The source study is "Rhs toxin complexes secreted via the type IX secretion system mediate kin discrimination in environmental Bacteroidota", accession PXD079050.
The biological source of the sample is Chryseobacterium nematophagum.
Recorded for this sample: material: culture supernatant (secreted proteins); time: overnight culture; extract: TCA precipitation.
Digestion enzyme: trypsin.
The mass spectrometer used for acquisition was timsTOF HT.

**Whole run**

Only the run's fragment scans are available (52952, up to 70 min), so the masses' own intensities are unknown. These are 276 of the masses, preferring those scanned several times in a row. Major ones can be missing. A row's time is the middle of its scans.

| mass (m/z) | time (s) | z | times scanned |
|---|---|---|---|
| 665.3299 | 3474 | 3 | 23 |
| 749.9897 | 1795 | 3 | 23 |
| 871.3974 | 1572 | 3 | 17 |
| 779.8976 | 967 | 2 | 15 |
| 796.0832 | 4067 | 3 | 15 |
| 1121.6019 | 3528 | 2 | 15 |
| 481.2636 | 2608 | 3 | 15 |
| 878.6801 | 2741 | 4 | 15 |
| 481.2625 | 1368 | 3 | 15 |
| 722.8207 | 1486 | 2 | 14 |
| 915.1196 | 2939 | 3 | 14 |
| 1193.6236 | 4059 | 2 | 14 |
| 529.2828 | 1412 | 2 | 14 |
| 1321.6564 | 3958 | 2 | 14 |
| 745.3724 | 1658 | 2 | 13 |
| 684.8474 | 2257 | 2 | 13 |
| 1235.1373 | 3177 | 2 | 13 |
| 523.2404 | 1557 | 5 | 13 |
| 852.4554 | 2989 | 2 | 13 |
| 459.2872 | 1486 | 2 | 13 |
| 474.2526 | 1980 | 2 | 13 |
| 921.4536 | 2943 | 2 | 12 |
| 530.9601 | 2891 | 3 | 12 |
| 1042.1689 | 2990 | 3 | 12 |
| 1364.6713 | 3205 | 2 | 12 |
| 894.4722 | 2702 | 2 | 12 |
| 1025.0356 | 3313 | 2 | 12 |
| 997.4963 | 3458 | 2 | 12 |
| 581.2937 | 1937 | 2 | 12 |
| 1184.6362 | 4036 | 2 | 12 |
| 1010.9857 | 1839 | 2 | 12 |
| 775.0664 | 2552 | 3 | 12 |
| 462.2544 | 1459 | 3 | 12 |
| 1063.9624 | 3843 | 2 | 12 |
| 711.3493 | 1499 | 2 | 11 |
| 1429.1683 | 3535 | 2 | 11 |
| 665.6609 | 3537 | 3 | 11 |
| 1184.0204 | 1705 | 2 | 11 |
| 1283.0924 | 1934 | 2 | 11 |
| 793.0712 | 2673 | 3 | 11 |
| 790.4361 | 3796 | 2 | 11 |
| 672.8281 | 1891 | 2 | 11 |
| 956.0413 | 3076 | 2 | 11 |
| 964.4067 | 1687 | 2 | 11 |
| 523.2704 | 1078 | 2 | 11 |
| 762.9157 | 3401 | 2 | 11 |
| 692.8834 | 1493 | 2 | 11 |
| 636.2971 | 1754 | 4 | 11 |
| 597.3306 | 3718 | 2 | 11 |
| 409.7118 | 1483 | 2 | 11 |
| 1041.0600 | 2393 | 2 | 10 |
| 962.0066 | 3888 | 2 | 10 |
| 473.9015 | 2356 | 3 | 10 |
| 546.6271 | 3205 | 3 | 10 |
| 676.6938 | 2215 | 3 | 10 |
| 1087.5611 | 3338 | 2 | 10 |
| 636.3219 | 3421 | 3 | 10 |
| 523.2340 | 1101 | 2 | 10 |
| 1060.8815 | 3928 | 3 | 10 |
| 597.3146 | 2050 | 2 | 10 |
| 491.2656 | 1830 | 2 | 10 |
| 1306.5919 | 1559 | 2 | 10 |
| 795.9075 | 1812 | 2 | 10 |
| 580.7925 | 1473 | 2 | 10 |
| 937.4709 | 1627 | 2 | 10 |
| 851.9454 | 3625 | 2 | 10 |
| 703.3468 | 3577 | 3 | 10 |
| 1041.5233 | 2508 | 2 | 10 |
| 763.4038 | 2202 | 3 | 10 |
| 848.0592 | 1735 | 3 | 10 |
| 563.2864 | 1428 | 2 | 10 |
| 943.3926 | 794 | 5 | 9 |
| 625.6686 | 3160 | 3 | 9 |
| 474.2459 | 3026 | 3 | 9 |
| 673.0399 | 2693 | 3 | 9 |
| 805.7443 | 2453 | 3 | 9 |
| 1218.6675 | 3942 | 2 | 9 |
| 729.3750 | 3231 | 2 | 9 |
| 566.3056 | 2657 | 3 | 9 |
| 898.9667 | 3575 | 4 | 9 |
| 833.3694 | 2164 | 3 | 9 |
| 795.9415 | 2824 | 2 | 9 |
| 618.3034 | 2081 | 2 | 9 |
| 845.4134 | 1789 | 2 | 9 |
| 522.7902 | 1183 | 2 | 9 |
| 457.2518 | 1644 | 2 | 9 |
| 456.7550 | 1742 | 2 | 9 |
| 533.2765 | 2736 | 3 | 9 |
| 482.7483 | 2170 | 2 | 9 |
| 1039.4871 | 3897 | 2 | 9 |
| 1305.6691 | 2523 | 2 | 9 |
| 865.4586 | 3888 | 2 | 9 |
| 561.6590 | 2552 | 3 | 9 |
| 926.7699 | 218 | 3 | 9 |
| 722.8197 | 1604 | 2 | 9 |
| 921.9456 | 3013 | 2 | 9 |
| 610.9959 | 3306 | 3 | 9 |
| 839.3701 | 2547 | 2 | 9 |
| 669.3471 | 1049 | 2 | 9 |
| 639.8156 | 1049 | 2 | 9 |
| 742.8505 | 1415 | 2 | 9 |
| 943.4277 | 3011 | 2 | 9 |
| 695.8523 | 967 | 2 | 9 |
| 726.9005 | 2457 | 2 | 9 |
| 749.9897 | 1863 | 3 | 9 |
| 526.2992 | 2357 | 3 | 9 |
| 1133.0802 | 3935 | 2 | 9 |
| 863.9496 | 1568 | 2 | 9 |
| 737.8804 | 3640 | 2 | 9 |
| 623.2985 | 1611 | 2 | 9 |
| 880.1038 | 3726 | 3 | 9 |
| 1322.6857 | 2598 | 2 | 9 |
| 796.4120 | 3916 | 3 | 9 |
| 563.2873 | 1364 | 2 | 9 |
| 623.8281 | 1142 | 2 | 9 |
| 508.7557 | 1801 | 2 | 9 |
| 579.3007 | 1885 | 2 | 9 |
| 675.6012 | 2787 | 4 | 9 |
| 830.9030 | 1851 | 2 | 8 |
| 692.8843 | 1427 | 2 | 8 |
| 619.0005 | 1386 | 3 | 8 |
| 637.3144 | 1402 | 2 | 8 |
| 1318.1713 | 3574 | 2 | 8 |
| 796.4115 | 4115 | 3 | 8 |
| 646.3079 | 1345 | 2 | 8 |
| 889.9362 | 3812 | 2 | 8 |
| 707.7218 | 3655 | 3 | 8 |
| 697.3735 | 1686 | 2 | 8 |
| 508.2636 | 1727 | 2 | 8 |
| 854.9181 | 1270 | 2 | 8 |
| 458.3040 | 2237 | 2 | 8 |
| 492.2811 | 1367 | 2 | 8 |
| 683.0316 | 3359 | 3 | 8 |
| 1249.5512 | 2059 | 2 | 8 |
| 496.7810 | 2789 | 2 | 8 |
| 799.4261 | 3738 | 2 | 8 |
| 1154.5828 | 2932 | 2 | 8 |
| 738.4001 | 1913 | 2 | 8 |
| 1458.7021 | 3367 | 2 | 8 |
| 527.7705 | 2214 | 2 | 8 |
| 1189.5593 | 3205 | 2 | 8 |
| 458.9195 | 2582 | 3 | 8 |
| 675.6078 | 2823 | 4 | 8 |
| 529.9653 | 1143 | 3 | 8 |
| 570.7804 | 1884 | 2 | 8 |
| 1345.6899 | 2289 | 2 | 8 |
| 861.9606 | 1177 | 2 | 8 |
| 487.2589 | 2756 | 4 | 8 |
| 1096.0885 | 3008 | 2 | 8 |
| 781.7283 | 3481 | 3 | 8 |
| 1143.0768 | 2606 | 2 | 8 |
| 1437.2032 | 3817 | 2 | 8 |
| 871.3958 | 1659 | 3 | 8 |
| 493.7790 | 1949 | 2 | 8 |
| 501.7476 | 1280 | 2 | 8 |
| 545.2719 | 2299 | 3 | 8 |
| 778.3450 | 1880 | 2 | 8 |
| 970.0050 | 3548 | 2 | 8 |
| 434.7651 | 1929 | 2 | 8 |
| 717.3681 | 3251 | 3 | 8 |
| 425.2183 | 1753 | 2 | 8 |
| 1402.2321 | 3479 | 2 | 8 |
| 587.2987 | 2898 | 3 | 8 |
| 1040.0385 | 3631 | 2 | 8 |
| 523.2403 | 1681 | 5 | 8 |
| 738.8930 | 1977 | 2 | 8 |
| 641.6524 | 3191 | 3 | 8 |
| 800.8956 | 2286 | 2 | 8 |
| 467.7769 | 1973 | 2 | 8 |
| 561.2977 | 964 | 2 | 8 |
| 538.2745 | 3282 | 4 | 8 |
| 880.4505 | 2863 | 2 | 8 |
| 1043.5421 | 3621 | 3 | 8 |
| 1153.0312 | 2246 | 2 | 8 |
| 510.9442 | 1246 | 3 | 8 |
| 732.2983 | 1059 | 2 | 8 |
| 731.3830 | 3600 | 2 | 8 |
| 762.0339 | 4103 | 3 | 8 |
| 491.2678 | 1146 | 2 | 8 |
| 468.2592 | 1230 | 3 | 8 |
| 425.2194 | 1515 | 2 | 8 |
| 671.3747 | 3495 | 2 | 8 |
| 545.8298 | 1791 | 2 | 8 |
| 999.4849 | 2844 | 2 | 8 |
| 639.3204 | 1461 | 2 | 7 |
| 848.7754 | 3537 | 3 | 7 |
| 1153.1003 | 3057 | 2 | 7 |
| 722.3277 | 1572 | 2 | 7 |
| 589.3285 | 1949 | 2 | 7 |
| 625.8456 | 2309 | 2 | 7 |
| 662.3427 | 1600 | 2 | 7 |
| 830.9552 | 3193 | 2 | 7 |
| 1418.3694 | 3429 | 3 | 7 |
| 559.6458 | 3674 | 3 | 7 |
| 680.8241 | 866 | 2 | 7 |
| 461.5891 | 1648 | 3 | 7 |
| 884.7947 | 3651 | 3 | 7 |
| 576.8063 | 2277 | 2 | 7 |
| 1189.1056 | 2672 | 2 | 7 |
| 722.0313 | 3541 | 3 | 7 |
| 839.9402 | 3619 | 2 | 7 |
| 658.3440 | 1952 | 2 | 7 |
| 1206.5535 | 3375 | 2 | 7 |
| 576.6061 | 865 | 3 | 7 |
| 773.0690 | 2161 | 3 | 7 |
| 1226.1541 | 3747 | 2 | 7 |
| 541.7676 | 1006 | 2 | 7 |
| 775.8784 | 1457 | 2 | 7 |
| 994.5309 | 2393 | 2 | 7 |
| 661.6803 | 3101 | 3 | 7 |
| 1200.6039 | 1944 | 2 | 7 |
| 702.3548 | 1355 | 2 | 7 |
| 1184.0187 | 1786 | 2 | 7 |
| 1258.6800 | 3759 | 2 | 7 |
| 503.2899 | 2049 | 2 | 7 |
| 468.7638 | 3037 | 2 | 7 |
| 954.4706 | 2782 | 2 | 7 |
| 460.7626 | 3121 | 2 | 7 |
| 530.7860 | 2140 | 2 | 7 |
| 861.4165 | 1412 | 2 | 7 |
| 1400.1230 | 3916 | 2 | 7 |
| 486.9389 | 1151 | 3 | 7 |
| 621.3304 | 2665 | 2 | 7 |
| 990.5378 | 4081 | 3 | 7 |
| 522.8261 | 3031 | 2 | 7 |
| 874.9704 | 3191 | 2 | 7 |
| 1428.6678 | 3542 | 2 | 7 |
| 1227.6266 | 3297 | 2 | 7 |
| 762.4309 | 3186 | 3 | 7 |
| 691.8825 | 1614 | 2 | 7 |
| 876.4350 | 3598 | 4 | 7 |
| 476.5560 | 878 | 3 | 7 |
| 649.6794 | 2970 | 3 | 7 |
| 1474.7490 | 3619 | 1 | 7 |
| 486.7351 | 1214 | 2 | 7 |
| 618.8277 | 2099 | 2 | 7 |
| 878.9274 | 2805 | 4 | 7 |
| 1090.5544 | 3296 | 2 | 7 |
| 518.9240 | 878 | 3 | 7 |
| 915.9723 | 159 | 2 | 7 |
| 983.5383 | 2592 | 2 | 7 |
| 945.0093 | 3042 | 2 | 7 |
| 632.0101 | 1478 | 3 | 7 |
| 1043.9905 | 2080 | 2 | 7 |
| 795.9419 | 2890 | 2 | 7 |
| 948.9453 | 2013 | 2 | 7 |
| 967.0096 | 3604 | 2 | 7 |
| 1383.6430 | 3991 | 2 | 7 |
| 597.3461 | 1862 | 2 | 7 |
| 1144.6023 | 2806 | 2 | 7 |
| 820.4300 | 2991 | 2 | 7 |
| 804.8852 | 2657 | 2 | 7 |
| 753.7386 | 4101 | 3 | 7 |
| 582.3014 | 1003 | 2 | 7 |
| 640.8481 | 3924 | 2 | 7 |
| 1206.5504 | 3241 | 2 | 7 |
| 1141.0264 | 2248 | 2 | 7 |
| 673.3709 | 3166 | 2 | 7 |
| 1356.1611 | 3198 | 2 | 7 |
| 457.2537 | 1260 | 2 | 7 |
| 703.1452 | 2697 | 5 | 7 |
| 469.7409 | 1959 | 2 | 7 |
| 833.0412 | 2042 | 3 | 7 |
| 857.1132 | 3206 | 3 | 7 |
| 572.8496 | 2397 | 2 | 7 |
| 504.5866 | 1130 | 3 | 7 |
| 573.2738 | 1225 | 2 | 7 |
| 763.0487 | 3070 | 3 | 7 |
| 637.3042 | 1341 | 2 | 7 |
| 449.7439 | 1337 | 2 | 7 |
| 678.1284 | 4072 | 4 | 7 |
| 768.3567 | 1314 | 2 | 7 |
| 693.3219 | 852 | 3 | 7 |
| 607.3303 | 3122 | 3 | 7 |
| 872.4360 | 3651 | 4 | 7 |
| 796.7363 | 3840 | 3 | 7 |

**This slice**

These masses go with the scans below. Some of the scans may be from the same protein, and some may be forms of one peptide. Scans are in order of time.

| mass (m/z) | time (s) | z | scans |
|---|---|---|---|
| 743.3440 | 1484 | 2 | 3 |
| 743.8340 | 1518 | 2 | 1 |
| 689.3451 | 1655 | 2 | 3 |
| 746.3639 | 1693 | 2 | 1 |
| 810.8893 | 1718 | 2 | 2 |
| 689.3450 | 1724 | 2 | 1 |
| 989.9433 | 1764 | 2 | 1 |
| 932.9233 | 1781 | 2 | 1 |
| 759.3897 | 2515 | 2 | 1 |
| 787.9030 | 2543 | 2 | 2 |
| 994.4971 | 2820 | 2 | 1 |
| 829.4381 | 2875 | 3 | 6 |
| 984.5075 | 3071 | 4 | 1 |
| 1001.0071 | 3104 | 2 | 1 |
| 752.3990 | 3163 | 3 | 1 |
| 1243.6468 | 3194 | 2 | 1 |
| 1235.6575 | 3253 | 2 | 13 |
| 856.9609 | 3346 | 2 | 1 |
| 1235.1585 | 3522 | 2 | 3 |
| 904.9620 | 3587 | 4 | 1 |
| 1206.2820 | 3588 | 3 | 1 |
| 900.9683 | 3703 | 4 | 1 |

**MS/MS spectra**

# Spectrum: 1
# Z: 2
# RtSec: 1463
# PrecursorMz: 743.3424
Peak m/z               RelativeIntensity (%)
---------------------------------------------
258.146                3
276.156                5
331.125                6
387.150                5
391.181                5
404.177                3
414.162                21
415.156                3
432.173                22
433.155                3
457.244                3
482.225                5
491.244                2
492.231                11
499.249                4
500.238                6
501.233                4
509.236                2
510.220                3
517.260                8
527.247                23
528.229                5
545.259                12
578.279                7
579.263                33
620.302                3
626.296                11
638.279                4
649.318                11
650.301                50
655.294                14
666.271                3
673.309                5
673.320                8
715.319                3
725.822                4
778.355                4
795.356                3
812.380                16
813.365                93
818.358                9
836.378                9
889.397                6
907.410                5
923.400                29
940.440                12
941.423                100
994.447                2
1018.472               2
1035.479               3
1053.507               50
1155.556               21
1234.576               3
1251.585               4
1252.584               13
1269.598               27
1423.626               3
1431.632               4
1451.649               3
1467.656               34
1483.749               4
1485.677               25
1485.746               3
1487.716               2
Matched peaks: 941.42 = y8 | 813.37 = y7 | 650.30 = y6 | 579.26 = y5 | 1269.60 = y11 | 1485.68 = prec | 527.25 = b5-H2O | 432.17 = b4 | 1155.56 = y10 | 414.16 = b4-H2O | 545.26 = b5 | 492.23 = y4 | 626.30 = y11-H2O++ | 836.38 = b7 | 517.26 = a5 | 673.32 = b6 | 578.28 = y10++ | 331.13 = b3 | 276.16 = y2 | 528.23 = b5-NH3 | 907.41 = b8 | 391.18 = y3 | 1251.59 = y11-H2O | 404.18 = a4 | 457.24 = int(NTLQ) | 795.36 = y7-H2O | 433.16 = int(STN[Deamidated]E) | 258.15 = y2-H2O | 994.45 = b9
Top candidate: SENTLQYASTN[Deamidated]EK
Estimated confidence: 99%
Also possible: none in contention
From: DUF4377 domain-containing protein (D1632_09285, A0A3M7LDV6)

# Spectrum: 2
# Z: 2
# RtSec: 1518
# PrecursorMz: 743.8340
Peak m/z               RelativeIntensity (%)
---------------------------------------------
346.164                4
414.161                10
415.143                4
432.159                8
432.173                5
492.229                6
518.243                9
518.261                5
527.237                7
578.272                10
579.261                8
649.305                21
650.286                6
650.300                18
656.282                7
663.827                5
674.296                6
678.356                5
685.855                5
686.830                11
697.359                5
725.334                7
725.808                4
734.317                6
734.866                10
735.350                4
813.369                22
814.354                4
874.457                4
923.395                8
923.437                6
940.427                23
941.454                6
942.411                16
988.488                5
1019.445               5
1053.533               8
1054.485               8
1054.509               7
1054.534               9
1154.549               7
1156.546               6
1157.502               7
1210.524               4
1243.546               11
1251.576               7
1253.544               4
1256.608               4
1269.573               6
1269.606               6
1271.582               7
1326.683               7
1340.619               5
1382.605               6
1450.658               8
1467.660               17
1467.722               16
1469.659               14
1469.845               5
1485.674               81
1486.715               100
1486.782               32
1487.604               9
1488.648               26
Relative to scan 1, the neutral mass is about 0.98 Da heavier. Shared peaks include that scan's b4, y4, y5, y6 and y7. Shifted by that mass: scan 1's b6 to 674.30, y8 to 942.41, y10 to 1156.55.
Matched peaks: 813.37 = y7 | 650.30 = y6 | 942.41 = y8 | 414.16 = b4-H2O | 579.26 = y5 | 656.28 = b6-H2O | 527.24 = b5-H2O | 674.30 = b6 | 1382.61 = y12-NH3 | 492.23 = y4 | 1156.55 = y10 | 432.17 = b4 | 1253.54 = y11-NH3 | 415.14 = b4-NH3
Top candidate: SENTLQ[Deamidated]YASTN[Deamidated]EK
Estimated confidence: 98%
Also possible: none in contention
From: DUF4377 domain-containing protein (D1632_09285, A0A3M7LDV6)

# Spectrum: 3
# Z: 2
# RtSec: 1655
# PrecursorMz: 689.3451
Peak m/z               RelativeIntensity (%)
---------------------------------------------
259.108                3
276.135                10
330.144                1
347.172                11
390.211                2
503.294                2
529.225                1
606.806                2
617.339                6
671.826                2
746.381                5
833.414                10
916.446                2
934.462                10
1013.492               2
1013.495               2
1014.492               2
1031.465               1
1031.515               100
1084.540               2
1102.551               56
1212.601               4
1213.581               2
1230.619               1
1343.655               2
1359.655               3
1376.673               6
Matched peaks: 1031.52 = y9 | 1102.55 = y10 | 347.17 = b3 | 276.14 = b2 | 833.41 = y7 | 934.46 = y8 | 617.34 = y5 | 746.38 = y6 | 1212.60 = y11-H2O | 259.11 = b2-NH3 | 1014.49 = y9-NH3 | 390.21 = y3 | 606.81 = y11-H2O++ | 1084.54 = y10-H2O | 1013.50 = y9-H2O | 916.45 = y8-H2O | 503.29 = y4 | 1213.58 = y11-NH3 | 330.14 = b3-NH3 | 529.23 = int(PTSEN) | 1230.62 = y11
Top candidate: FQAPTSENIQSR
Estimated confidence: 99%
Also possible: none in contention
From: DUF4377 domain-containing protein (D1632_09285, A0A3M7LDV6)

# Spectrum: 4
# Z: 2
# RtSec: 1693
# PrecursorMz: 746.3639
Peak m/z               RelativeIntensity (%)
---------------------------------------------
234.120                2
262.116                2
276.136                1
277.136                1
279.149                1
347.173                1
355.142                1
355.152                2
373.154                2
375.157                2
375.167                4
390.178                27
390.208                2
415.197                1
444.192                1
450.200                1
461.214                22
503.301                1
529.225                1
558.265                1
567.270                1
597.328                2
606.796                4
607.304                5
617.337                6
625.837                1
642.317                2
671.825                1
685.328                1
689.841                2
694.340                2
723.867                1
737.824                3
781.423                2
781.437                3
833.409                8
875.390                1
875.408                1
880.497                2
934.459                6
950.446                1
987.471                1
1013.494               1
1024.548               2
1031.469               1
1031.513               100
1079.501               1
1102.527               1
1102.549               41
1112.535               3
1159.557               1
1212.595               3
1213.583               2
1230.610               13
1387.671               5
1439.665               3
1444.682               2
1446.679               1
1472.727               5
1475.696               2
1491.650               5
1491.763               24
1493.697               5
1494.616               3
Relative to scan 3, this peptide measures about 114.04 Da heavier. Shared peaks include scan 3's y3, y5, y7, y8, y9, y10 and y11. Moved by the same mass: scan 3's b2 to 390.18 (b3 here), b3 to 461.21 (b4 here).
Matched peaks: 1031.51 = y9 | 1102.55 = y10 | 390.18 = b3 | 461.21 = b4 | 1230.61 = y11 | 833.41 = y7 | 934.46 = y8 | 617.34 = y5 | 606.80 = y11-H2O++ | 1212.60 = y11-H2O | 373.15 = b3-NH3 | 1213.58 = y11-NH3 | 262.12 = b2 | 390.21 = y3 | 234.12 = a2 | 1013.49 = y9-H2O | 444.19 = b4-NH3 | 276.14 = int(FQ) | 347.17 = int(FQA) | 558.27 = b5 | 1102.53 = b10 | 529.23 = int(PTSEN) | 875.39 = b8
Top candidate: NFQAPTSENIQSR
Estimated confidence: 99%
Also possible: none in contention
From: DUF4377 domain-containing protein (D1632_09285, A0A3M7LDV6)

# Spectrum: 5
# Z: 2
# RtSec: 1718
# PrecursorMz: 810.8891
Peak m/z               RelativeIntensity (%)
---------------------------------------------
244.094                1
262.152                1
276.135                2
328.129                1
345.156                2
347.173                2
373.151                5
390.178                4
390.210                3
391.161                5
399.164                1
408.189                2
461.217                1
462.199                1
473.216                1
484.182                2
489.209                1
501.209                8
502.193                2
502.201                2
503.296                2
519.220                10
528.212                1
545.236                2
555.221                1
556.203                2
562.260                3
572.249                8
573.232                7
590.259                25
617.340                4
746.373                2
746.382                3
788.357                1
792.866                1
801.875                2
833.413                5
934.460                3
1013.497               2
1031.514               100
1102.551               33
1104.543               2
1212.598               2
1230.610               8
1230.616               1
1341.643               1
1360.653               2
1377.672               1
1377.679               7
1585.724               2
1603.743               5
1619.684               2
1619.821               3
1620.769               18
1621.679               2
Against scan 4, the neutral mass is about 129.05 Da heavier. Shared peaks include that scan's y3, y5, y7, y8, y9, y10 and y11. Moved by the same mass: scan 4's b2 to 391.16 (b3 here), b3 to 519.22 (b4 here), b4 to 590.26 (b5 here).
Matched peaks: 1031.51 = y9 | 1102.55 = y10 | 590.26 = b5 | 1620.77 = prec | 519.22 = b4 | 572.25 = b5-H2O | 501.21 = b4-H2O | 1230.61 = y11 | 573.23 = b5-NH3 | 373.15 = b3-H2O | 833.41 = y7 | 391.16 = b3 | 390.18 = int(NFQ) | 617.34 = y5 | 746.38 = y6 | 934.46 = y8 | 562.26 = a5 | 390.21 = y3 | 1212.60 = y11-H2O | 276.14 = int(FQ) | 347.17 = int(FQA) | 801.88 = prec-H2O++ | 1013.50 = y9-H2O | 502.19 = b4-NH3 | 503.30 = y4 | 746.37 = y13++ | 1360.65 = y12-NH3 | 1377.67 = y12 | 262.15 = y2 | 461.22 = int(NFQA) | 244.09 = b2 | 788.36 = b7
Top candidate: ENFQAPTSENIQSR
Estimated confidence: 99%
Also possible: none in contention
From: DUF4377 domain-containing protein (D1632_09285, A0A3M7LDV6)

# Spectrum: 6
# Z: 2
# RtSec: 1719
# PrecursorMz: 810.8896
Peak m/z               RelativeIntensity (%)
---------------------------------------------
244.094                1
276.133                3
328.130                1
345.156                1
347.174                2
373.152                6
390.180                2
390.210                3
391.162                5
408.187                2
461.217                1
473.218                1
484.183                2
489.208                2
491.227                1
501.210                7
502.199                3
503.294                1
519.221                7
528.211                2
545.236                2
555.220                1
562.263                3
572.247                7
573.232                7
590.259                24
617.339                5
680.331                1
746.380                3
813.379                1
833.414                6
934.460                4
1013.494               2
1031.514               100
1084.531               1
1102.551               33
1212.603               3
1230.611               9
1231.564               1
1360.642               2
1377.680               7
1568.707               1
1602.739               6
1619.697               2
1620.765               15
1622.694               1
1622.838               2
Same precursor as scan 5 and at about the same time. Recurring here: that scan's y5, y6, y7, y8, y9, y10, y11 and y12.
Matched peaks: 1031.51 = y9 | 1102.55 = y10 | 590.26 = b5 | 1620.77 = prec | 1230.61 = y11 | 519.22 = b4 | 572.25 = b5-H2O | 573.23 = b5-NH3 | 501.21 = b4-H2O | 1377.68 = y12 | 833.41 = y7 | 373.15 = b3-H2O | 391.16 = b3 | 617.34 = y5 | 934.46 = y8 | 562.26 = a5 | 746.38 = y6 | 502.20 = b4-NH3 | 390.21 = y3 | 1212.60 = y11-H2O | 276.13 = int(FQ) | 390.18 = int(NFQ) | 1360.64 = y12-NH3 | 347.17 = int(FQA) | 503.29 = y4 | 1231.56 = b11 | 491.23 = a4 | 244.09 = b2 | 461.22 = int(NFQA)
Top candidate: ENFQAPTSENIQSR
Estimated confidence: 99%
Also possible: none in contention
From: DUF4377 domain-containing protein (D1632_09285, A0A3M7LDV6)

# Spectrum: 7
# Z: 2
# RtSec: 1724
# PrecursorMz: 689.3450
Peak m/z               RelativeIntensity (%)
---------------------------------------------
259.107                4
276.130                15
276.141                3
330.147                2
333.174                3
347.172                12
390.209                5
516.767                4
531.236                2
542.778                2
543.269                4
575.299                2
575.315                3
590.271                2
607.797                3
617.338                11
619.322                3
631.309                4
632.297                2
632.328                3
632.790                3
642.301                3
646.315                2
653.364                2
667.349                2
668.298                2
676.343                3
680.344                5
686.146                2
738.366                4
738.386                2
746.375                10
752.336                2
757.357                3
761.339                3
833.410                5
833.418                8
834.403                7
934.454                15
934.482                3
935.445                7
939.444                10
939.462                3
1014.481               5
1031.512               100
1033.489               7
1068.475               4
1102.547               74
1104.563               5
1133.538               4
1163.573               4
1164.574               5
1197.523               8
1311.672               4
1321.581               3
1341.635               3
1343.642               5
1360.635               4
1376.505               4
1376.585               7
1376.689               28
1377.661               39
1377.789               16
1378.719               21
Same precursor as scan 3. The peaks in common include that scan's b3, y3, y5, y6, y7, y8, y9 and y10.
Matched peaks: 1031.51 = y9 | 1102.55 = y10 | 934.45 = y8 | 276.13 = b2 | 347.17 = b3 | 617.34 = y5 | 746.38 = y6 | 680.34 = prec-H2O++ | 1014.48 = y9-NH3 | 390.21 = y3 | 833.41 = y7 | 259.11 = b2-NH3 | 543.27 = y10-NH3++ | 761.34 = b7 | 632.30 = b6 | 330.15 = b3-NH3 | 542.78 = y10-H2O++
Top candidate: FQAPTSENIQSR
Estimated confidence: 99%
Also possible: none in contention
From: DUF4377 domain-containing protein (D1632_09285, A0A3M7LDV6)

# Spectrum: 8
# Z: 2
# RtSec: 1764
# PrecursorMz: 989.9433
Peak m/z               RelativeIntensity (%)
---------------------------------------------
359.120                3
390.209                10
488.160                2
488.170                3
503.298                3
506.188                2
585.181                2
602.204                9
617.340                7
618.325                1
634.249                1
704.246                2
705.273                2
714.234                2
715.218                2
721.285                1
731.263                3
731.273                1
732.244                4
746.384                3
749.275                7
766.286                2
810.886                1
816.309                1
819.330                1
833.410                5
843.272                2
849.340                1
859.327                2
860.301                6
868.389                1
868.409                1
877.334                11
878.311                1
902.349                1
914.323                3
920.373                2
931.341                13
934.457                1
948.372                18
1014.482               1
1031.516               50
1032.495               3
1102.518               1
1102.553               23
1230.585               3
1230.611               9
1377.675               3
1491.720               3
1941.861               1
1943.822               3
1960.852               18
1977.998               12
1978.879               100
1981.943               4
Compared with scan 6, the neutral mass is about 358.11 Da heavier. Shared peaks include scan 6's y5, y6, y7, y8, y9, y10, y11 and y12. Shifted by that mass: that scan's b2 to 602.20 (b5 here), b3 to 749.28 (b6 here), b4 to 877.33 (b7 here), b5 to 948.37 (b8 here).
Matched peaks: 1978.88 = prec | 1031.52 = y9 | 1102.55 = y10 | 948.37 = b8 | 931.34 = b8-NH3 | 877.33 = b7 | 390.21 = y3 | 1230.61 = y11 | 602.20 = b5 | 617.34 = y5 | 749.28 = b6 | 860.30 = b7-NH3 | 833.41 = y7 | 732.24 = b6-NH3 | 746.38 = y6 | 731.26 = b6-H2O | 503.30 = y4 | 359.12 = b3 | 1491.72 = y13 | 1377.68 = y12 | 488.16 = b4 | 585.18 = b5-NH3 | 506.19 = int(DENF) | 859.33 = b7-H2O | 920.37 = a8 | 934.46 = y8 | 721.29 = a6 | 810.89 = y14++ | 868.39 = y15++ | 849.34 = a7 | 1014.48 = y9-NH3
Top candidate: NEDENFQAPTSENIQSR
Estimated confidence: 99%
Also possible: none in contention
From: DUF4377 domain-containing protein (D1632_09285, A0A3M7LDV6)

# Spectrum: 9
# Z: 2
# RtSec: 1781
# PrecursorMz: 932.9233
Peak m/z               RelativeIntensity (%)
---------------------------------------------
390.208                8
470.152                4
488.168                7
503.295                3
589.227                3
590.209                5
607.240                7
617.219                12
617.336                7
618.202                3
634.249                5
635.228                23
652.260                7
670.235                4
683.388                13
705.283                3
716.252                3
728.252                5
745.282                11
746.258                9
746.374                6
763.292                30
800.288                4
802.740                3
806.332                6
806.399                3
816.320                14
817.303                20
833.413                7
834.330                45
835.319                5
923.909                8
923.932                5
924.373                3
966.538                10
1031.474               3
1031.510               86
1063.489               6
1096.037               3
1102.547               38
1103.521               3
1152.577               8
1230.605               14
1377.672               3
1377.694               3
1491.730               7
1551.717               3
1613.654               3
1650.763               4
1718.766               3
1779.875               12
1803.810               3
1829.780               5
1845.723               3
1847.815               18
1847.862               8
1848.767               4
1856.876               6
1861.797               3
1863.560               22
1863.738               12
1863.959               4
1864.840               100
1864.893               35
Relative to scan 8, the neutral mass is about 114.04 Da lighter. The peaks in common include scan 8's y5, y6, y7, y9, y10, y11, y12 and y13. Moved by the same mass: that scan's b5 to 488.17 (b4 here), b6 to 635.23 (b5 here), b7 to 763.29 (b6 here), b8 to 834.33 (b7 here).
Matched peaks: 1864.84 = prec | 1031.51 = y9 | 834.33 = b7 | 1102.55 = y10 | 763.29 = b6 | 635.23 = b5 | 817.30 = b7-NH3 | 1230.61 = y11 | 816.32 = b7-H2O | 617.22 = b5-H2O | 745.28 = b6-H2O | 746.26 = b6-NH3 | 390.21 = y3 | 923.91 = prec-H2O++ | 833.41 = y7 | 617.34 = y5 | 1491.73 = y13 | 488.17 = b4 | 746.37 = y6 | 806.33 = a7 | 470.15 = b4-H2O | 618.20 = b5-NH3 | 503.30 = y4 | 1377.67 = y12 | 1718.77 = y15-NH3
Top candidate: EDENFQAPTSENIQSR
Estimated confidence: 99%
Also possible: none in contention
From: DUF4377 domain-containing protein (D1632_09285, A0A3M7LDV6)

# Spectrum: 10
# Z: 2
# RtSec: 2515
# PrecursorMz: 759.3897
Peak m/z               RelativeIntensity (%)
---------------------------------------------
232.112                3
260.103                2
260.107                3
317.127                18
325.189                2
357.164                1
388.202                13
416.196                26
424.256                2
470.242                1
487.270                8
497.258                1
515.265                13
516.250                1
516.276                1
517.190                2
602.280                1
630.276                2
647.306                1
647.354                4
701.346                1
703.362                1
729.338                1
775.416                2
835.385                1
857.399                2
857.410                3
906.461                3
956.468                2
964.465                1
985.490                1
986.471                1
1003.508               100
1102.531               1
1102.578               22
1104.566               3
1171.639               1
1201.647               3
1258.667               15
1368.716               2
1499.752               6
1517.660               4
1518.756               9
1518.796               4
Matched peaks: 1003.51 = y8 | 416.20 = b4 | 1102.58 = y9 | 317.13 = b3 | 1258.67 = y11 | 515.27 = b5 | 388.20 = a4 | 487.27 = a5 | 647.35 = y5 | 1201.65 = y10 | 260.11 = b2 | 232.11 = a2 | 906.46 = y7 | 775.42 = y6 | 630.28 = int(PMQC[Carbamidomethyl]L) | 517.19 = int(PMQC[Carbamidomethyl]) | 497.26 = b5-H2O
Top candidate: C[Carbamidomethyl]VGVVPMQC[Carbamidomethyl]LQVK
Estimated confidence: 99%
Also possible: none in contention
From: DUF4377 domain-containing protein (D1632_09285, A0A3M7LDV6)

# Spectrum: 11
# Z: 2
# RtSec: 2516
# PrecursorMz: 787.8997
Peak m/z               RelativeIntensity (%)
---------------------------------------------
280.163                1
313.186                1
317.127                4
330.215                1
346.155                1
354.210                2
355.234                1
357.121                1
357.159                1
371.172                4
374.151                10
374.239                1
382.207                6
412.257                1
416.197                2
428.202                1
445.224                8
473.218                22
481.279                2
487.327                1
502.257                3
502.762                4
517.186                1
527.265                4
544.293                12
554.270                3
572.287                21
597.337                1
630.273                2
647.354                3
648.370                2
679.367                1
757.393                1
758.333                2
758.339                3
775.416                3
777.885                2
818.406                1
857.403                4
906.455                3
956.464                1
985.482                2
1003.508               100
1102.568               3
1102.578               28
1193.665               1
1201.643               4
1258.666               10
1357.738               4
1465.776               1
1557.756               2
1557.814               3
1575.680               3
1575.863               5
Against scan 10, the neutral mass is about 57.02 Da heavier. Shared peaks include scan 10's y5, y6, y7, y8, y9, y10 and y11. Moved by the same mass: scan 10's b2 to 317.13 (b3 here), b3 to 374.15 (b4 here), b4 to 473.22 (b5 here), b5 to 572.29 (b6 here).
Matched peaks: 1003.51 = y8 | 1102.58 = y9 | 473.22 = b5 | 572.29 = b6 | 544.29 = a6 | 1258.67 = y11 | 374.15 = b4 | 445.22 = y7-NH3++ | 1357.74 = y12 | 317.13 = b3 | 1201.64 = y10 | 502.76 = y8++ isotope | 647.35 = y5 | 775.42 = y6 | 906.46 = y7 | 502.26 = y8++ | 554.27 = b6-H2O | 630.27 = int(PMQC[Carbamidomethyl]L) | 416.20 = int(C[Carbamidomethyl]VGV) | 758.33 = int(PMQC[Carbamidomethyl]LQ) | 487.33 = y4 | 374.24 = y3 | 346.16 = a4 | 679.37 = y12++ | 355.23 = int(VGVV) | 357.16 = int(PMQ)
Top candidate: GC[Carbamidomethyl]VGVVPMQC[Carbamidomethyl]LQVK
Estimated confidence: 99%
Also possible: none in contention
From: DUF4377 domain-containing protein (D1632_09285, A0A3M7LDV6)

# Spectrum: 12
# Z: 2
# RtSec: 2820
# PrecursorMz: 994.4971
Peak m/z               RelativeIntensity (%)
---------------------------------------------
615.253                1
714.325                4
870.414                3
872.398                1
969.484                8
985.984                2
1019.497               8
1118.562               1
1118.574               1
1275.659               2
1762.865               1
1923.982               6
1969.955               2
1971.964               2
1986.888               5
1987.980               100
Matched peaks: 1987.98 = prec | 1019.50 = y8 | 969.48 = b10 | 714.33 = b7 | 870.41 = b9 | 985.98 = prec-NH3++ | 615.25 = b6 | 1118.57 = y9 | 1762.87 = y16
Top candidate: PQTAGC[Carbamidomethyl]VGVVPM[Oxidation]QC[Carbamidomethyl]LQVK
Estimated confidence: 90%
Also possible: none in contention
From: DUF4377 domain-containing protein (D1632_09285, A0A3M7LDV6)

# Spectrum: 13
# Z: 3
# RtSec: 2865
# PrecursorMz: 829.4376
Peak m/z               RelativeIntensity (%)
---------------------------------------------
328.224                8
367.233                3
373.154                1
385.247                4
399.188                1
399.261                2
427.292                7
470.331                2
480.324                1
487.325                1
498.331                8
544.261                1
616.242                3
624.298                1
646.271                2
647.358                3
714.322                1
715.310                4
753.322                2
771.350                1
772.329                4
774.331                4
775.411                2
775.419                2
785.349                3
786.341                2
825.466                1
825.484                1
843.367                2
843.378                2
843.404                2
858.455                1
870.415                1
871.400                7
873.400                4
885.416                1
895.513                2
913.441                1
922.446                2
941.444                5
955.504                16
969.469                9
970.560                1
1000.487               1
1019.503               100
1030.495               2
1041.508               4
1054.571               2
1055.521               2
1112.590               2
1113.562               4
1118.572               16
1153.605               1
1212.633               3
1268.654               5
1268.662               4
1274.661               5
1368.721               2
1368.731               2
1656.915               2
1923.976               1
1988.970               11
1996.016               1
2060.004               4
Against scan 12, this peptide measures about 498.31 Da heavier. The peaks in common include scan 12's y8 and y9. Moved by the same mass: scan 12's b6 to 1113.56 (b11 here), b7 to 1212.63 (b12 here), b9 to 1368.72 (b14 here).
Matched peaks: 1019.50 = y8 | 955.50 = y8-CH4SO | 1118.57 = y9 | 1988.97 = y18 | 498.33 = b5 | 328.22 = b3 | 427.29 = b4 | 1274.66 = y11 | 2060.00 = y19 | 1113.56 = b11 | 774.33 = int(PM[Oxidation]QC[Carbamidomethyl]LQ) | 647.36 = y5 | 1212.63 = b12 | 616.24 = int(PQ[Deamidated]TAGC[Carbamidomethyl]) | 775.41 = y6 | 1054.57 = y9-CH4SO | 922.45 = y7 | 470.33 = a5 | 1030.50 = y19++ | 1368.72 = b14 | 646.27 = int(PM[Oxidation]QC[Carbamidomethyl]L) | 825.47 = b8 | 480.32 = b5-H2O | 487.33 = y4 | 858.46 = y7-CH4SO | 399.19 = int(APQ[Deamidated]T) | 373.15 = int(PM[Oxidation]Q)
Top candidate: TLIVAPQ[Deamidated]TAGC[Carbamidomethyl]VGVVPM[Oxidation]QC[Carbamidomethyl]LQVK
Estimated confidence: 95%
Also possible: none in contention
From: DUF4377 domain-containing protein (D1632_09285, A0A3M7LDV6)

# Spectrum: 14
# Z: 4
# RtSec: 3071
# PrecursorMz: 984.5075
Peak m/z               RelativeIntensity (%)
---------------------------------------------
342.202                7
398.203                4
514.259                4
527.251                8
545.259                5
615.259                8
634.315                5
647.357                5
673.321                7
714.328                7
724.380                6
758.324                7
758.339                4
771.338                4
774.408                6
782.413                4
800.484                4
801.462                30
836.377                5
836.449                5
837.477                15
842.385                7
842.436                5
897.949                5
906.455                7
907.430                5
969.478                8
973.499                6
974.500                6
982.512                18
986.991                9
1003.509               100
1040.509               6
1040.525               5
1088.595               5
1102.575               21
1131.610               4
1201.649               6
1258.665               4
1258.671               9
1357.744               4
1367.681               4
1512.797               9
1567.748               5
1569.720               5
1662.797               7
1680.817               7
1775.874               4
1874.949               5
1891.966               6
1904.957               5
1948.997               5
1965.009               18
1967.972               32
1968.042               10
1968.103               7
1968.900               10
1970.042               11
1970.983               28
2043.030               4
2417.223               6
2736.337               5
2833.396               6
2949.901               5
Compared with scan 11, this peptide measures about 2360.22 Da heavier. The peaks in common include scan 11's y5, y7, y8, y9, y10, y11 and y12. Shifted by that mass: scan 11's b5 to 2833.40 (b27 here).
Matched peaks: 1003.51 = y8 | 1102.58 = y9 | 982.51 = b18++ | 527.25 = b5-H2O | 615.26 = int(PQTAGC[Carbamidomethyl]) | 1680.82 = b15 | 1662.80 = b15-H2O | 673.32 = b6 | 906.46 = y7 | 2833.40 = b27 | 1201.65 = y10 | 973.50 = b18-H2O++ | 647.36 = y5 | 907.43 = b8 | 1567.75 = b14 | 545.26 = b5 | 1874.95 = y17 | 836.38 = b7 | 1775.87 = b16-H2O | 758.34 = int(PMQC[Carbamidomethyl]LQ) | 1357.74 = y12 | 1258.67 = y11 | 2043.03 = y19 | 1367.68 = b26++ | 398.20 = int(APQT)
Top candidate: SENTLQYASTNEKTLIVAPQTAGC[Carbamidomethyl]VGVVPMQC[Carbamidomethyl]LQVK
Estimated confidence: 90%
Also possible: none in contention
From: DUF4377 domain-containing protein (D1632_09285, A0A3M7LDV6)

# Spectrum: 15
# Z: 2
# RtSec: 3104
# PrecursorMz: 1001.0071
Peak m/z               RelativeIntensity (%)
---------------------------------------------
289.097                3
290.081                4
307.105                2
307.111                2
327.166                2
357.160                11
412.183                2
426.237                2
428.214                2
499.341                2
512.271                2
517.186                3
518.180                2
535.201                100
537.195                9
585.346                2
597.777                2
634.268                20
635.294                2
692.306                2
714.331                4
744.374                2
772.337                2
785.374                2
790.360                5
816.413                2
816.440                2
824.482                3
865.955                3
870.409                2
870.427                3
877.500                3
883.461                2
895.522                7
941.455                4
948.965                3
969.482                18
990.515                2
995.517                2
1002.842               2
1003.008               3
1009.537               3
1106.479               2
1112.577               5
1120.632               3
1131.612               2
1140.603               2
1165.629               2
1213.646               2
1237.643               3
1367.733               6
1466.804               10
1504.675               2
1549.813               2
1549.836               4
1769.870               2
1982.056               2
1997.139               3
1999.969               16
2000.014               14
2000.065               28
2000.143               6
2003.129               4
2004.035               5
Matched peaks: 535.20 = y4 | 634.27 = y5 | 357.16 = int(PMQ) | 1466.80 = b15 | 895.52 = b9 | 1367.73 = b14 | 1112.58 = b11 | 790.36 = y7 | 290.08 = y2-NH3 | 289.10 = y2-H2O | 517.19 = y4-H2O | 824.48 = b8 | 307.11 = y2 | 518.18 = y4-NH3 | 1106.48 = y10 | 327.17 = int(PQT)
Top candidate: TLIVAPQTAGC[Carbamidomethyl]VGVVPMQC[Carbamidomethyl]
Estimated confidence: 90%
Also possible: none in contention
From: DUF4377 domain-containing protein (D1632_09285, A0A3M7LDV6)

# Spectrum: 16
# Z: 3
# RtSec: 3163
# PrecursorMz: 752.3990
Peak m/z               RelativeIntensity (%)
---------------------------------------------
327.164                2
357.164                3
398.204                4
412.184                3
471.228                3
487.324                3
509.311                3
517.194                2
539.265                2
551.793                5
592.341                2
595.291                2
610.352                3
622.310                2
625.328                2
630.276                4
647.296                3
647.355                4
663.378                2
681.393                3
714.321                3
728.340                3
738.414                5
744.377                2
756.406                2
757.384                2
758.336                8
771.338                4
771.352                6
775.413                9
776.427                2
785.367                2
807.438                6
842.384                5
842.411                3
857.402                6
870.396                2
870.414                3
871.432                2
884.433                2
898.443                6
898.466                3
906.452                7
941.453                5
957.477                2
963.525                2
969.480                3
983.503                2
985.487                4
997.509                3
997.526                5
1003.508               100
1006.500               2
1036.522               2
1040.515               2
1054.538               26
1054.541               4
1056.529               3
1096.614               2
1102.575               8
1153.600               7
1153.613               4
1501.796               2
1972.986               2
Against scan 11, this peptide measures about 680.39 Da heavier. The peaks in common include scan 11's y4, y5, y6, y7, y8 and y9. Moved by the same mass: that scan's b3 to 997.51 (b10 here), b4 to 1054.54 (b11 here), b5 to 1153.60 (b12 here).
Matched peaks: 1003.51 = y8 | 1054.54 = b11 | 775.41 = y6 | 1102.58 = y9 | 758.34 = int(PMQC[Carbamidomethyl]LQ) | 906.45 = y7 | 1153.60 = b12 | 898.44 = b9 | 551.79 = y9++ | 738.41 = b8 | 630.28 = int(PMQC[Carbamidomethyl]L) | 647.36 = y5 | 398.20 = int(APQT) | 681.39 = b7 | 487.32 = y4 | 509.31 = b5 | 610.35 = b6 | 997.51 = b10 | 1036.52 = b11-H2O | 592.34 = b6-H2O | 327.16 = int(PQT) | 663.38 = b7-H2O
Top candidate: IVAPQTAGC[Carbamidomethyl]VGVVPMQC[Carbamidomethyl]LQVK
Estimated confidence: 99%
Also possible: none in contention
From: DUF4377 domain-containing protein (D1632_09285, A0A3M7LDV6)

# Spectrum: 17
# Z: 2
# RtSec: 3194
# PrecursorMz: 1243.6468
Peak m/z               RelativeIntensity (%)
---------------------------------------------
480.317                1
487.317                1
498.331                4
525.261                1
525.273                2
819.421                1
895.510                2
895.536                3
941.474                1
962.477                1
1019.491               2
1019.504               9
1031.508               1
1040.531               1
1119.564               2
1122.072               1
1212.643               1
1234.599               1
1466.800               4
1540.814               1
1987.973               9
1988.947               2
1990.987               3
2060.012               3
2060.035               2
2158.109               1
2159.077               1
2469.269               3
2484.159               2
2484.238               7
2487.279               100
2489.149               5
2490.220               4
Matched peaks: none made
Top candidate: unassigned

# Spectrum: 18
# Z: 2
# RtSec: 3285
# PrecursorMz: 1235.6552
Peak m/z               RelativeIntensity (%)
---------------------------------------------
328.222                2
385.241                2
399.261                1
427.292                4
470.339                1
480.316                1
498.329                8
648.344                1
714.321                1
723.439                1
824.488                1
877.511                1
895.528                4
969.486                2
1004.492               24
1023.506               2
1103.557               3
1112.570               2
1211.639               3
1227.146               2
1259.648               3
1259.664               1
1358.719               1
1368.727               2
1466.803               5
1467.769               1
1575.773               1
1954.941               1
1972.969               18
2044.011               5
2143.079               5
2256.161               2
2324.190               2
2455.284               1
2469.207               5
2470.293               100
Against scan 13, the neutral mass is about 16.00 Da lighter. The peaks in common include that scan's b3, b4 and b5. Moved by the same mass: that scan's y18 to 1972.97, y19 to 2044.01.
Matched peaks: 2470.29 = prec | 1004.49 = y8 | 1972.97 = y18 | 498.33 = b5 | 2044.01 = y19 | 1466.80 = b15 | 2143.08 = y20 | 895.53 = b9 | 427.29 = b4 | 1259.65 = y11 | 1211.64 = b12 | 1103.56 = y9 | 328.22 = b3 | 2256.16 = y21 | 2324.19 = b22 | 1227.15 = prec-NH3++ | 1112.57 = b11 | 723.44 = b7 | 824.49 = b8 | 480.32 = b5-H2O | 1358.72 = y12 | 877.51 = b9-H2O | 1954.94 = y18-H2O | 648.34 = y5 | 1575.77 = y14
Top candidate: TLIVAPQTAGC[Carbamidomethyl]VGVVPMQC[Carbamidomethyl]LQ[Deamidated]VK
Estimated confidence: 85%
Also possible: TLIVAPQTAGC[Carbamidomethyl]VGVVPMQ[Deamidated]C[Carbamidomethyl]LQVK 10%
From: DUF4377 domain-containing protein (D1632_09285, A0A3M7LDV6)

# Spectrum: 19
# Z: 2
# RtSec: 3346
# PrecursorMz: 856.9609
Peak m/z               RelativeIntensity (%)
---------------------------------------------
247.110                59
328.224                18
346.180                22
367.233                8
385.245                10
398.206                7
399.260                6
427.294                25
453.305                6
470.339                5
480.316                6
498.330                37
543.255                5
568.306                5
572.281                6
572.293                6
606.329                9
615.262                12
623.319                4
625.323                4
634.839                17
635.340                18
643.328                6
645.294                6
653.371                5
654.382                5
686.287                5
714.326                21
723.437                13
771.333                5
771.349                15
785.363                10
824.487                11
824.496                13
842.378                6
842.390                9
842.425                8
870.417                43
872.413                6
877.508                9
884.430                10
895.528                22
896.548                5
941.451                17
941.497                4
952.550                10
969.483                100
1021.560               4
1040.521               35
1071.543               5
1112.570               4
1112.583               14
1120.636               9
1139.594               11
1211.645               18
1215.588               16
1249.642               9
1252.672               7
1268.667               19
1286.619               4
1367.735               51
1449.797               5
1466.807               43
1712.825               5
Relative to scan 15, this peptide measures about 288.09 Da lighter. Shared peaks include scan 15's b8, b9, b11, b14 and b15. Shifted by that mass: scan 15's y4 to 247.11 (y2 here), y5 to 346.18 (y3 here).
Matched peaks: 247.11 = y2 | 1367.74 = b14 | 1466.81 = b15 | 498.33 = b5 | 427.29 = b4 | 346.18 = y3 | 895.53 = b9 | 1268.67 = b13 | 1211.65 = b12 | 328.22 = b3 | 1215.59 = y12 | 1112.58 = b11 | 723.44 = b7 | 824.49 = b8 | 952.55 = b10 | 877.51 = b9-H2O | 398.21 = int(APQT) | 480.32 = b5-H2O | 1449.80 = b15-NH3 | 1286.62 = y13
Top candidate: TLIVAPQTAGC[Carbamidomethyl]VGVVPM
Estimated confidence: 99%
Also possible: none in contention
From: DUF4377 domain-containing protein (D1632_09285, A0A3M7LDV6)

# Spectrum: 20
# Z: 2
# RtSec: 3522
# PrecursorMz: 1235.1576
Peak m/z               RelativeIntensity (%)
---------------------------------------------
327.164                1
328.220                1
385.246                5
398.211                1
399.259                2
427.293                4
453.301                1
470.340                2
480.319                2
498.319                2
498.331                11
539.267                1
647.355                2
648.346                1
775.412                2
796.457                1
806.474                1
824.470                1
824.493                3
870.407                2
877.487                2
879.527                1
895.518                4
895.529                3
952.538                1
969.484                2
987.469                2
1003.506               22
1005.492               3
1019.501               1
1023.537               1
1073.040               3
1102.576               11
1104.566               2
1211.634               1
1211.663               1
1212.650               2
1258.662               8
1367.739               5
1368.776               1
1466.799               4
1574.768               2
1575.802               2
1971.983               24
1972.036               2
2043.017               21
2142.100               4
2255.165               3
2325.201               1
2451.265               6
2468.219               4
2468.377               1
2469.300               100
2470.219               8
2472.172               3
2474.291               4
Relative to scan 18, this peptide measures about 1.00 Da lighter. The peaks in common include that scan's b3, b4, b5, b8, b9, b12 and b15. Shifted by that mass: that scan's y5 to 647.36, y8 to 1003.51, y9 to 1102.58, y11 to 1258.66, y14 to 1574.77.
Matched peaks: 2469.30 = prec | 1971.98 = y18 | 1003.51 = y8 | 2043.02 = y19 | 1102.58 = y9 | 498.33 = b5 | 1258.66 = y11 | 1367.74 = b14 | 1466.80 = b15 | 427.29 = b4 | 2142.10 = y20 | 824.49 = b8 | 2255.17 = y21 | 895.53 = b9 | 775.41 = y6 | 647.36 = y5 | 480.32 = b5-H2O | 1574.77 = y14 | 952.54 = b10 | 327.16 = int(PQT) | 806.47 = b8-H2O | 328.22 = b3 | 1211.63 = b12
Top candidate: TLIVAPQTAGC[Carbamidomethyl]VGVVPMQC[Carbamidomethyl]LQVK
Estimated confidence: 99%
Also possible: none in contention
From: DUF4377 domain-containing protein (D1632_09285, A0A3M7LDV6)

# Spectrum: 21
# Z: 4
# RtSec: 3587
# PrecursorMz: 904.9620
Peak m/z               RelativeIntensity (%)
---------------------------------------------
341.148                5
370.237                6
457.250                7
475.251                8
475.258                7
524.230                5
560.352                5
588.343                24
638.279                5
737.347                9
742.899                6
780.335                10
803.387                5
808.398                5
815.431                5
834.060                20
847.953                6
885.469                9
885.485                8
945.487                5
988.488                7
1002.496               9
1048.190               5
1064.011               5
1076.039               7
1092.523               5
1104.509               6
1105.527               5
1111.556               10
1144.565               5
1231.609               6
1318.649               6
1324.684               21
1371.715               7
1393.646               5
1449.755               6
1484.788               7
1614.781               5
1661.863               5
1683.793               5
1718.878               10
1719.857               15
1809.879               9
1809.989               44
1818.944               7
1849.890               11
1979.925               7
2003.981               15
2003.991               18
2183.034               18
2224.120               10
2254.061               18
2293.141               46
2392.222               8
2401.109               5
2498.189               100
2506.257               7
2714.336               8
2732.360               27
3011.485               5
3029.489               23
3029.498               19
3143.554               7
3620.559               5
Matched peaks: 2293.14 = y21 | 2732.36 = y25 | 588.34 = b5 | 3029.49 = y28 | 1324.68 = b12 | 2003.99 = y18 | 1111.56 = b10 | 885.47 = b8 | 1002.50 = y18++ | 2392.22 = y22 | 2714.34 = y25-H2O | 1818.94 = y16 | 457.25 = b4-H2O | 1076.04 = y19++ | 2506.26 = y23 | 475.26 = b4 | 1449.76 = b14-NH3 | 1048.19 = y29+++ | 945.49 = y17++ | 341.15 = int(PEN) | 638.28 = int(PEAPEN) | 3011.49 = y28-H2O | 1614.78 = b30-H2O++
Top candidate: M[Oxidation]ITIIPEAPENVAAFNATGDVTKEDFENLVVPR
Estimated confidence: 90%
Also possible: none in contention
From: STAS/SEC14 domain-containing protein (D1631_14490, A0A3M7THL3)
Likely interfering peptide: IVPFAGFEMPVQYSGVTEEHFAVR [z=3] - 988.49 = y8 | 1231.61 = y11 | 1849.89 = y16 | 2183.03 = y19 | 2254.06 = y20 | 2498.19 = y22

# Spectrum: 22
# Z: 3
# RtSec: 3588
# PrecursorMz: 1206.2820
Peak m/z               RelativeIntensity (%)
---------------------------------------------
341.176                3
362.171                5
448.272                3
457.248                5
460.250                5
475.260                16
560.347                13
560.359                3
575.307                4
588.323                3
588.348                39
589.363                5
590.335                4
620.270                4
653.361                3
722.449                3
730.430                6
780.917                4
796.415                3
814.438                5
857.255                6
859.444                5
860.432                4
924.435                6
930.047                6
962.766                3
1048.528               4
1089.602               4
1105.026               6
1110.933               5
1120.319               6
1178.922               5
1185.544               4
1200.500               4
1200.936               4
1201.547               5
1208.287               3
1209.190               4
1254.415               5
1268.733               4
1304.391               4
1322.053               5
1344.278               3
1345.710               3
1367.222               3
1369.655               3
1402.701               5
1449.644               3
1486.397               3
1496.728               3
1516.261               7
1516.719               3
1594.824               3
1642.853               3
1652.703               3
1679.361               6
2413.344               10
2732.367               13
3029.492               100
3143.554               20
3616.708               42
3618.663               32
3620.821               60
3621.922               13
Same neutral mass as scan 21, in a different charge state and at about the same time. Recurring here: scan 21's b4, b5, y25 and y28.
Matched peaks: 3029.49 = y28 | 588.35 = b5 | 475.26 = b4 | 2732.37 = y25 | 560.35 = a5 | 362.17 = b3 | 814.44 = b7 | 859.44 = y15++ | 457.25 = b4-H2O | 1345.71 = y11 | 1642.85 = y14-H2O
Top candidate: M[Oxidation]ITIIPEAPENVAAFNATGDVTKEDFENLVVPR
Estimated confidence: 60%
Also possible: something else 40%
From: STAS/SEC14 domain-containing protein (D1631_14490, A0A3M7THL3), if the peptide is right

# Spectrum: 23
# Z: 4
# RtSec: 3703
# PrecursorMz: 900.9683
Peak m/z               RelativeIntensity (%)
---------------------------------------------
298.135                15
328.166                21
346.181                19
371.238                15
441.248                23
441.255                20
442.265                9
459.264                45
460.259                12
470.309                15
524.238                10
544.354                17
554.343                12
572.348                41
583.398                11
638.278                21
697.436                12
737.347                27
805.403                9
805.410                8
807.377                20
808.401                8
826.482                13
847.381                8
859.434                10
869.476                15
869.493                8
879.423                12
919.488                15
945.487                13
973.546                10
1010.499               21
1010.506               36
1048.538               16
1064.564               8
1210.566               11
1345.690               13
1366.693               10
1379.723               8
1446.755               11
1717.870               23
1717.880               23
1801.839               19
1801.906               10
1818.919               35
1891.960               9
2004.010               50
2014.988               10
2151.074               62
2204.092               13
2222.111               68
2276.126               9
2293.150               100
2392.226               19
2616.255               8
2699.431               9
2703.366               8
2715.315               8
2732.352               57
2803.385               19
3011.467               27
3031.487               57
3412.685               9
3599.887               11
Against scan 21, the neutral mass is about 15.97 Da lighter. Shared peaks include scan 21's y16, y17++, y18, y21, y22 and y25. Moved by the same mass: scan 21's b8 to 869.48.
Matched peaks: 2293.15 = y21 | 2222.11 = y20 | 2151.07 = y19 | 2732.35 = y25 | 2004.01 = y18 | 459.26 = b4 | 572.35 = b5 | 1818.92 = y16 | 3011.47 = y28-H2O | 1717.88 = y15 | 1010.50 = y28+++ | 328.17 = b3-H2O | 638.28 = int(PEAPEN) | 441.26 = b4-H2O | 2392.23 = y22 | 2803.39 = y26 | 346.18 = b3 | 544.35 = a5 | 371.24 = y3 | 470.31 = y4 | 869.48 = b8 | 2204.09 = y20-H2O | 826.48 = y7 | 945.49 = y17++ | 697.44 = y6 | 554.34 = b5-H2O | 583.40 = y5 | 1446.76 = y12 | 524.24 = int(PEAPE) | 973.55 = y8 | 859.43 = y15++ | 1801.91 = y16-NH3 | 1366.69 = y25++ | 2276.13 = y21-NH3 | 2715.32 = y25-NH3 | 1379.72 = b13
Top candidate: MITIIPEAPENVAAFNATGDVTKEDFENLVVPR
Estimated confidence: 99%
Also possible: none in contention
From: STAS/SEC14 domain-containing protein (D1631_14490, A0A3M7THL3)

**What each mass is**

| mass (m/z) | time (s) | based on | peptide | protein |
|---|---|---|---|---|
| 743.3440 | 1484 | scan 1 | SENTLQYASTN[Deamidated]EK | DUF4377 domain-containing protein (A0A3M7LDV6) |
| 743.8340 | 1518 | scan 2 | SENTLQ[Deamidated]YASTN[Deamidated]EK | DUF4377 domain-containing protein (A0A3M7LDV6) |
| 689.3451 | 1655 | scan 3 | FQAPTSENIQSR | DUF4377 domain-containing protein (A0A3M7LDV6) |
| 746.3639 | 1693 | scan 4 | NFQAPTSENIQSR | DUF4377 domain-containing protein (A0A3M7LDV6) |
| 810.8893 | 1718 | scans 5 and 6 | ENFQAPTSENIQSR | DUF4377 domain-containing protein (A0A3M7LDV6) |
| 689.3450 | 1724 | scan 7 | FQAPTSENIQSR | DUF4377 domain-containing protein (A0A3M7LDV6) |
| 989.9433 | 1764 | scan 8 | NEDENFQAPTSENIQSR | DUF4377 domain-containing protein (A0A3M7LDV6) |
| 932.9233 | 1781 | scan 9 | EDENFQAPTSENIQSR | DUF4377 domain-containing protein (A0A3M7LDV6) |
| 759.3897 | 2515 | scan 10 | C[Carbamidomethyl]VGVVPMQC[Carbamidomethyl]LQVK | DUF4377 domain-containing protein (A0A3M7LDV6) |
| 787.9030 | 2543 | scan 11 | GC[Carbamidomethyl]VGVVPMQC[Carbamidomethyl]LQVK | DUF4377 domain-containing protein (A0A3M7LDV6) |
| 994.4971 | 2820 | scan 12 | PQTAGC[Carbamidomethyl]VGVVPM[Oxidation]QC[Carbamidomethyl]LQVK | DUF4377 domain-containing protein (A0A3M7LDV6) |
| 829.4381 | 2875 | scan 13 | TLIVAPQ[Deamidated]TAGC[Carbamidomethyl]VGVVPM[Oxidation]QC[Carbamidomethyl]LQVK | DUF4377 domain-containing protein (A0A3M7LDV6) |
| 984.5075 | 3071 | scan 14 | SENTLQYASTNEKTLIVAPQTAGC[Carbamidomethyl]VGVVPMQC[Carbamidomethyl]LQVK | DUF4377 domain-containing protein (A0A3M7LDV6) |
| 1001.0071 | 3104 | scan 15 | TLIVAPQTAGC[Carbamidomethyl]VGVVPMQC[Carbamidomethyl] | DUF4377 domain-containing protein (A0A3M7LDV6) |
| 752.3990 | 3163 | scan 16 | IVAPQTAGC[Carbamidomethyl]VGVVPMQC[Carbamidomethyl]LQVK | DUF4377 domain-containing protein (A0A3M7LDV6) |
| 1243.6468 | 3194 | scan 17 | unknown | - |
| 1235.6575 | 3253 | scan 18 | TLIVAPQTAGC[Carbamidomethyl]VGVVPMQC[Carbamidomethyl]LQ[Deamidated]VK (site uncertain) | DUF4377 domain-containing protein (A0A3M7LDV6) |
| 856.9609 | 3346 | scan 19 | TLIVAPQTAGC[Carbamidomethyl]VGVVPM | DUF4377 domain-containing protein (A0A3M7LDV6) |
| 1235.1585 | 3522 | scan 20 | TLIVAPQTAGC[Carbamidomethyl]VGVVPMQC[Carbamidomethyl]LQVK | DUF4377 domain-containing protein (A0A3M7LDV6) |
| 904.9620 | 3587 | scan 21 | M[Oxidation]ITIIPEAPENVAAFNATGDVTKEDFENLVVPR | STAS/SEC14 domain-containing protein (A0A3M7THL3) |
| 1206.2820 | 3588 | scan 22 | M[Oxidation]ITIIPEAPENVAAFNATGDVTKEDFENLVVPR (uncertain) | STAS/SEC14 domain-containing protein (A0A3M7THL3), if the peptide is right |
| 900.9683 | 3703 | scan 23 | MITIIPEAPENVAAFNATGDVTKEDFENLVVPR | STAS/SEC14 domain-containing protein (A0A3M7THL3) |

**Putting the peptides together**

- Scans 1, 2, 3, 4, 5, 6, 7, 8, 9, 10, 11, 12, 13, 14, 15, 16, 18, 19 and 20: 14 peptides of DUF4377 domain-containing protein (D1632_09285, A0A3M7LDV6). These scans cover residues 11-63 of its 120 residues.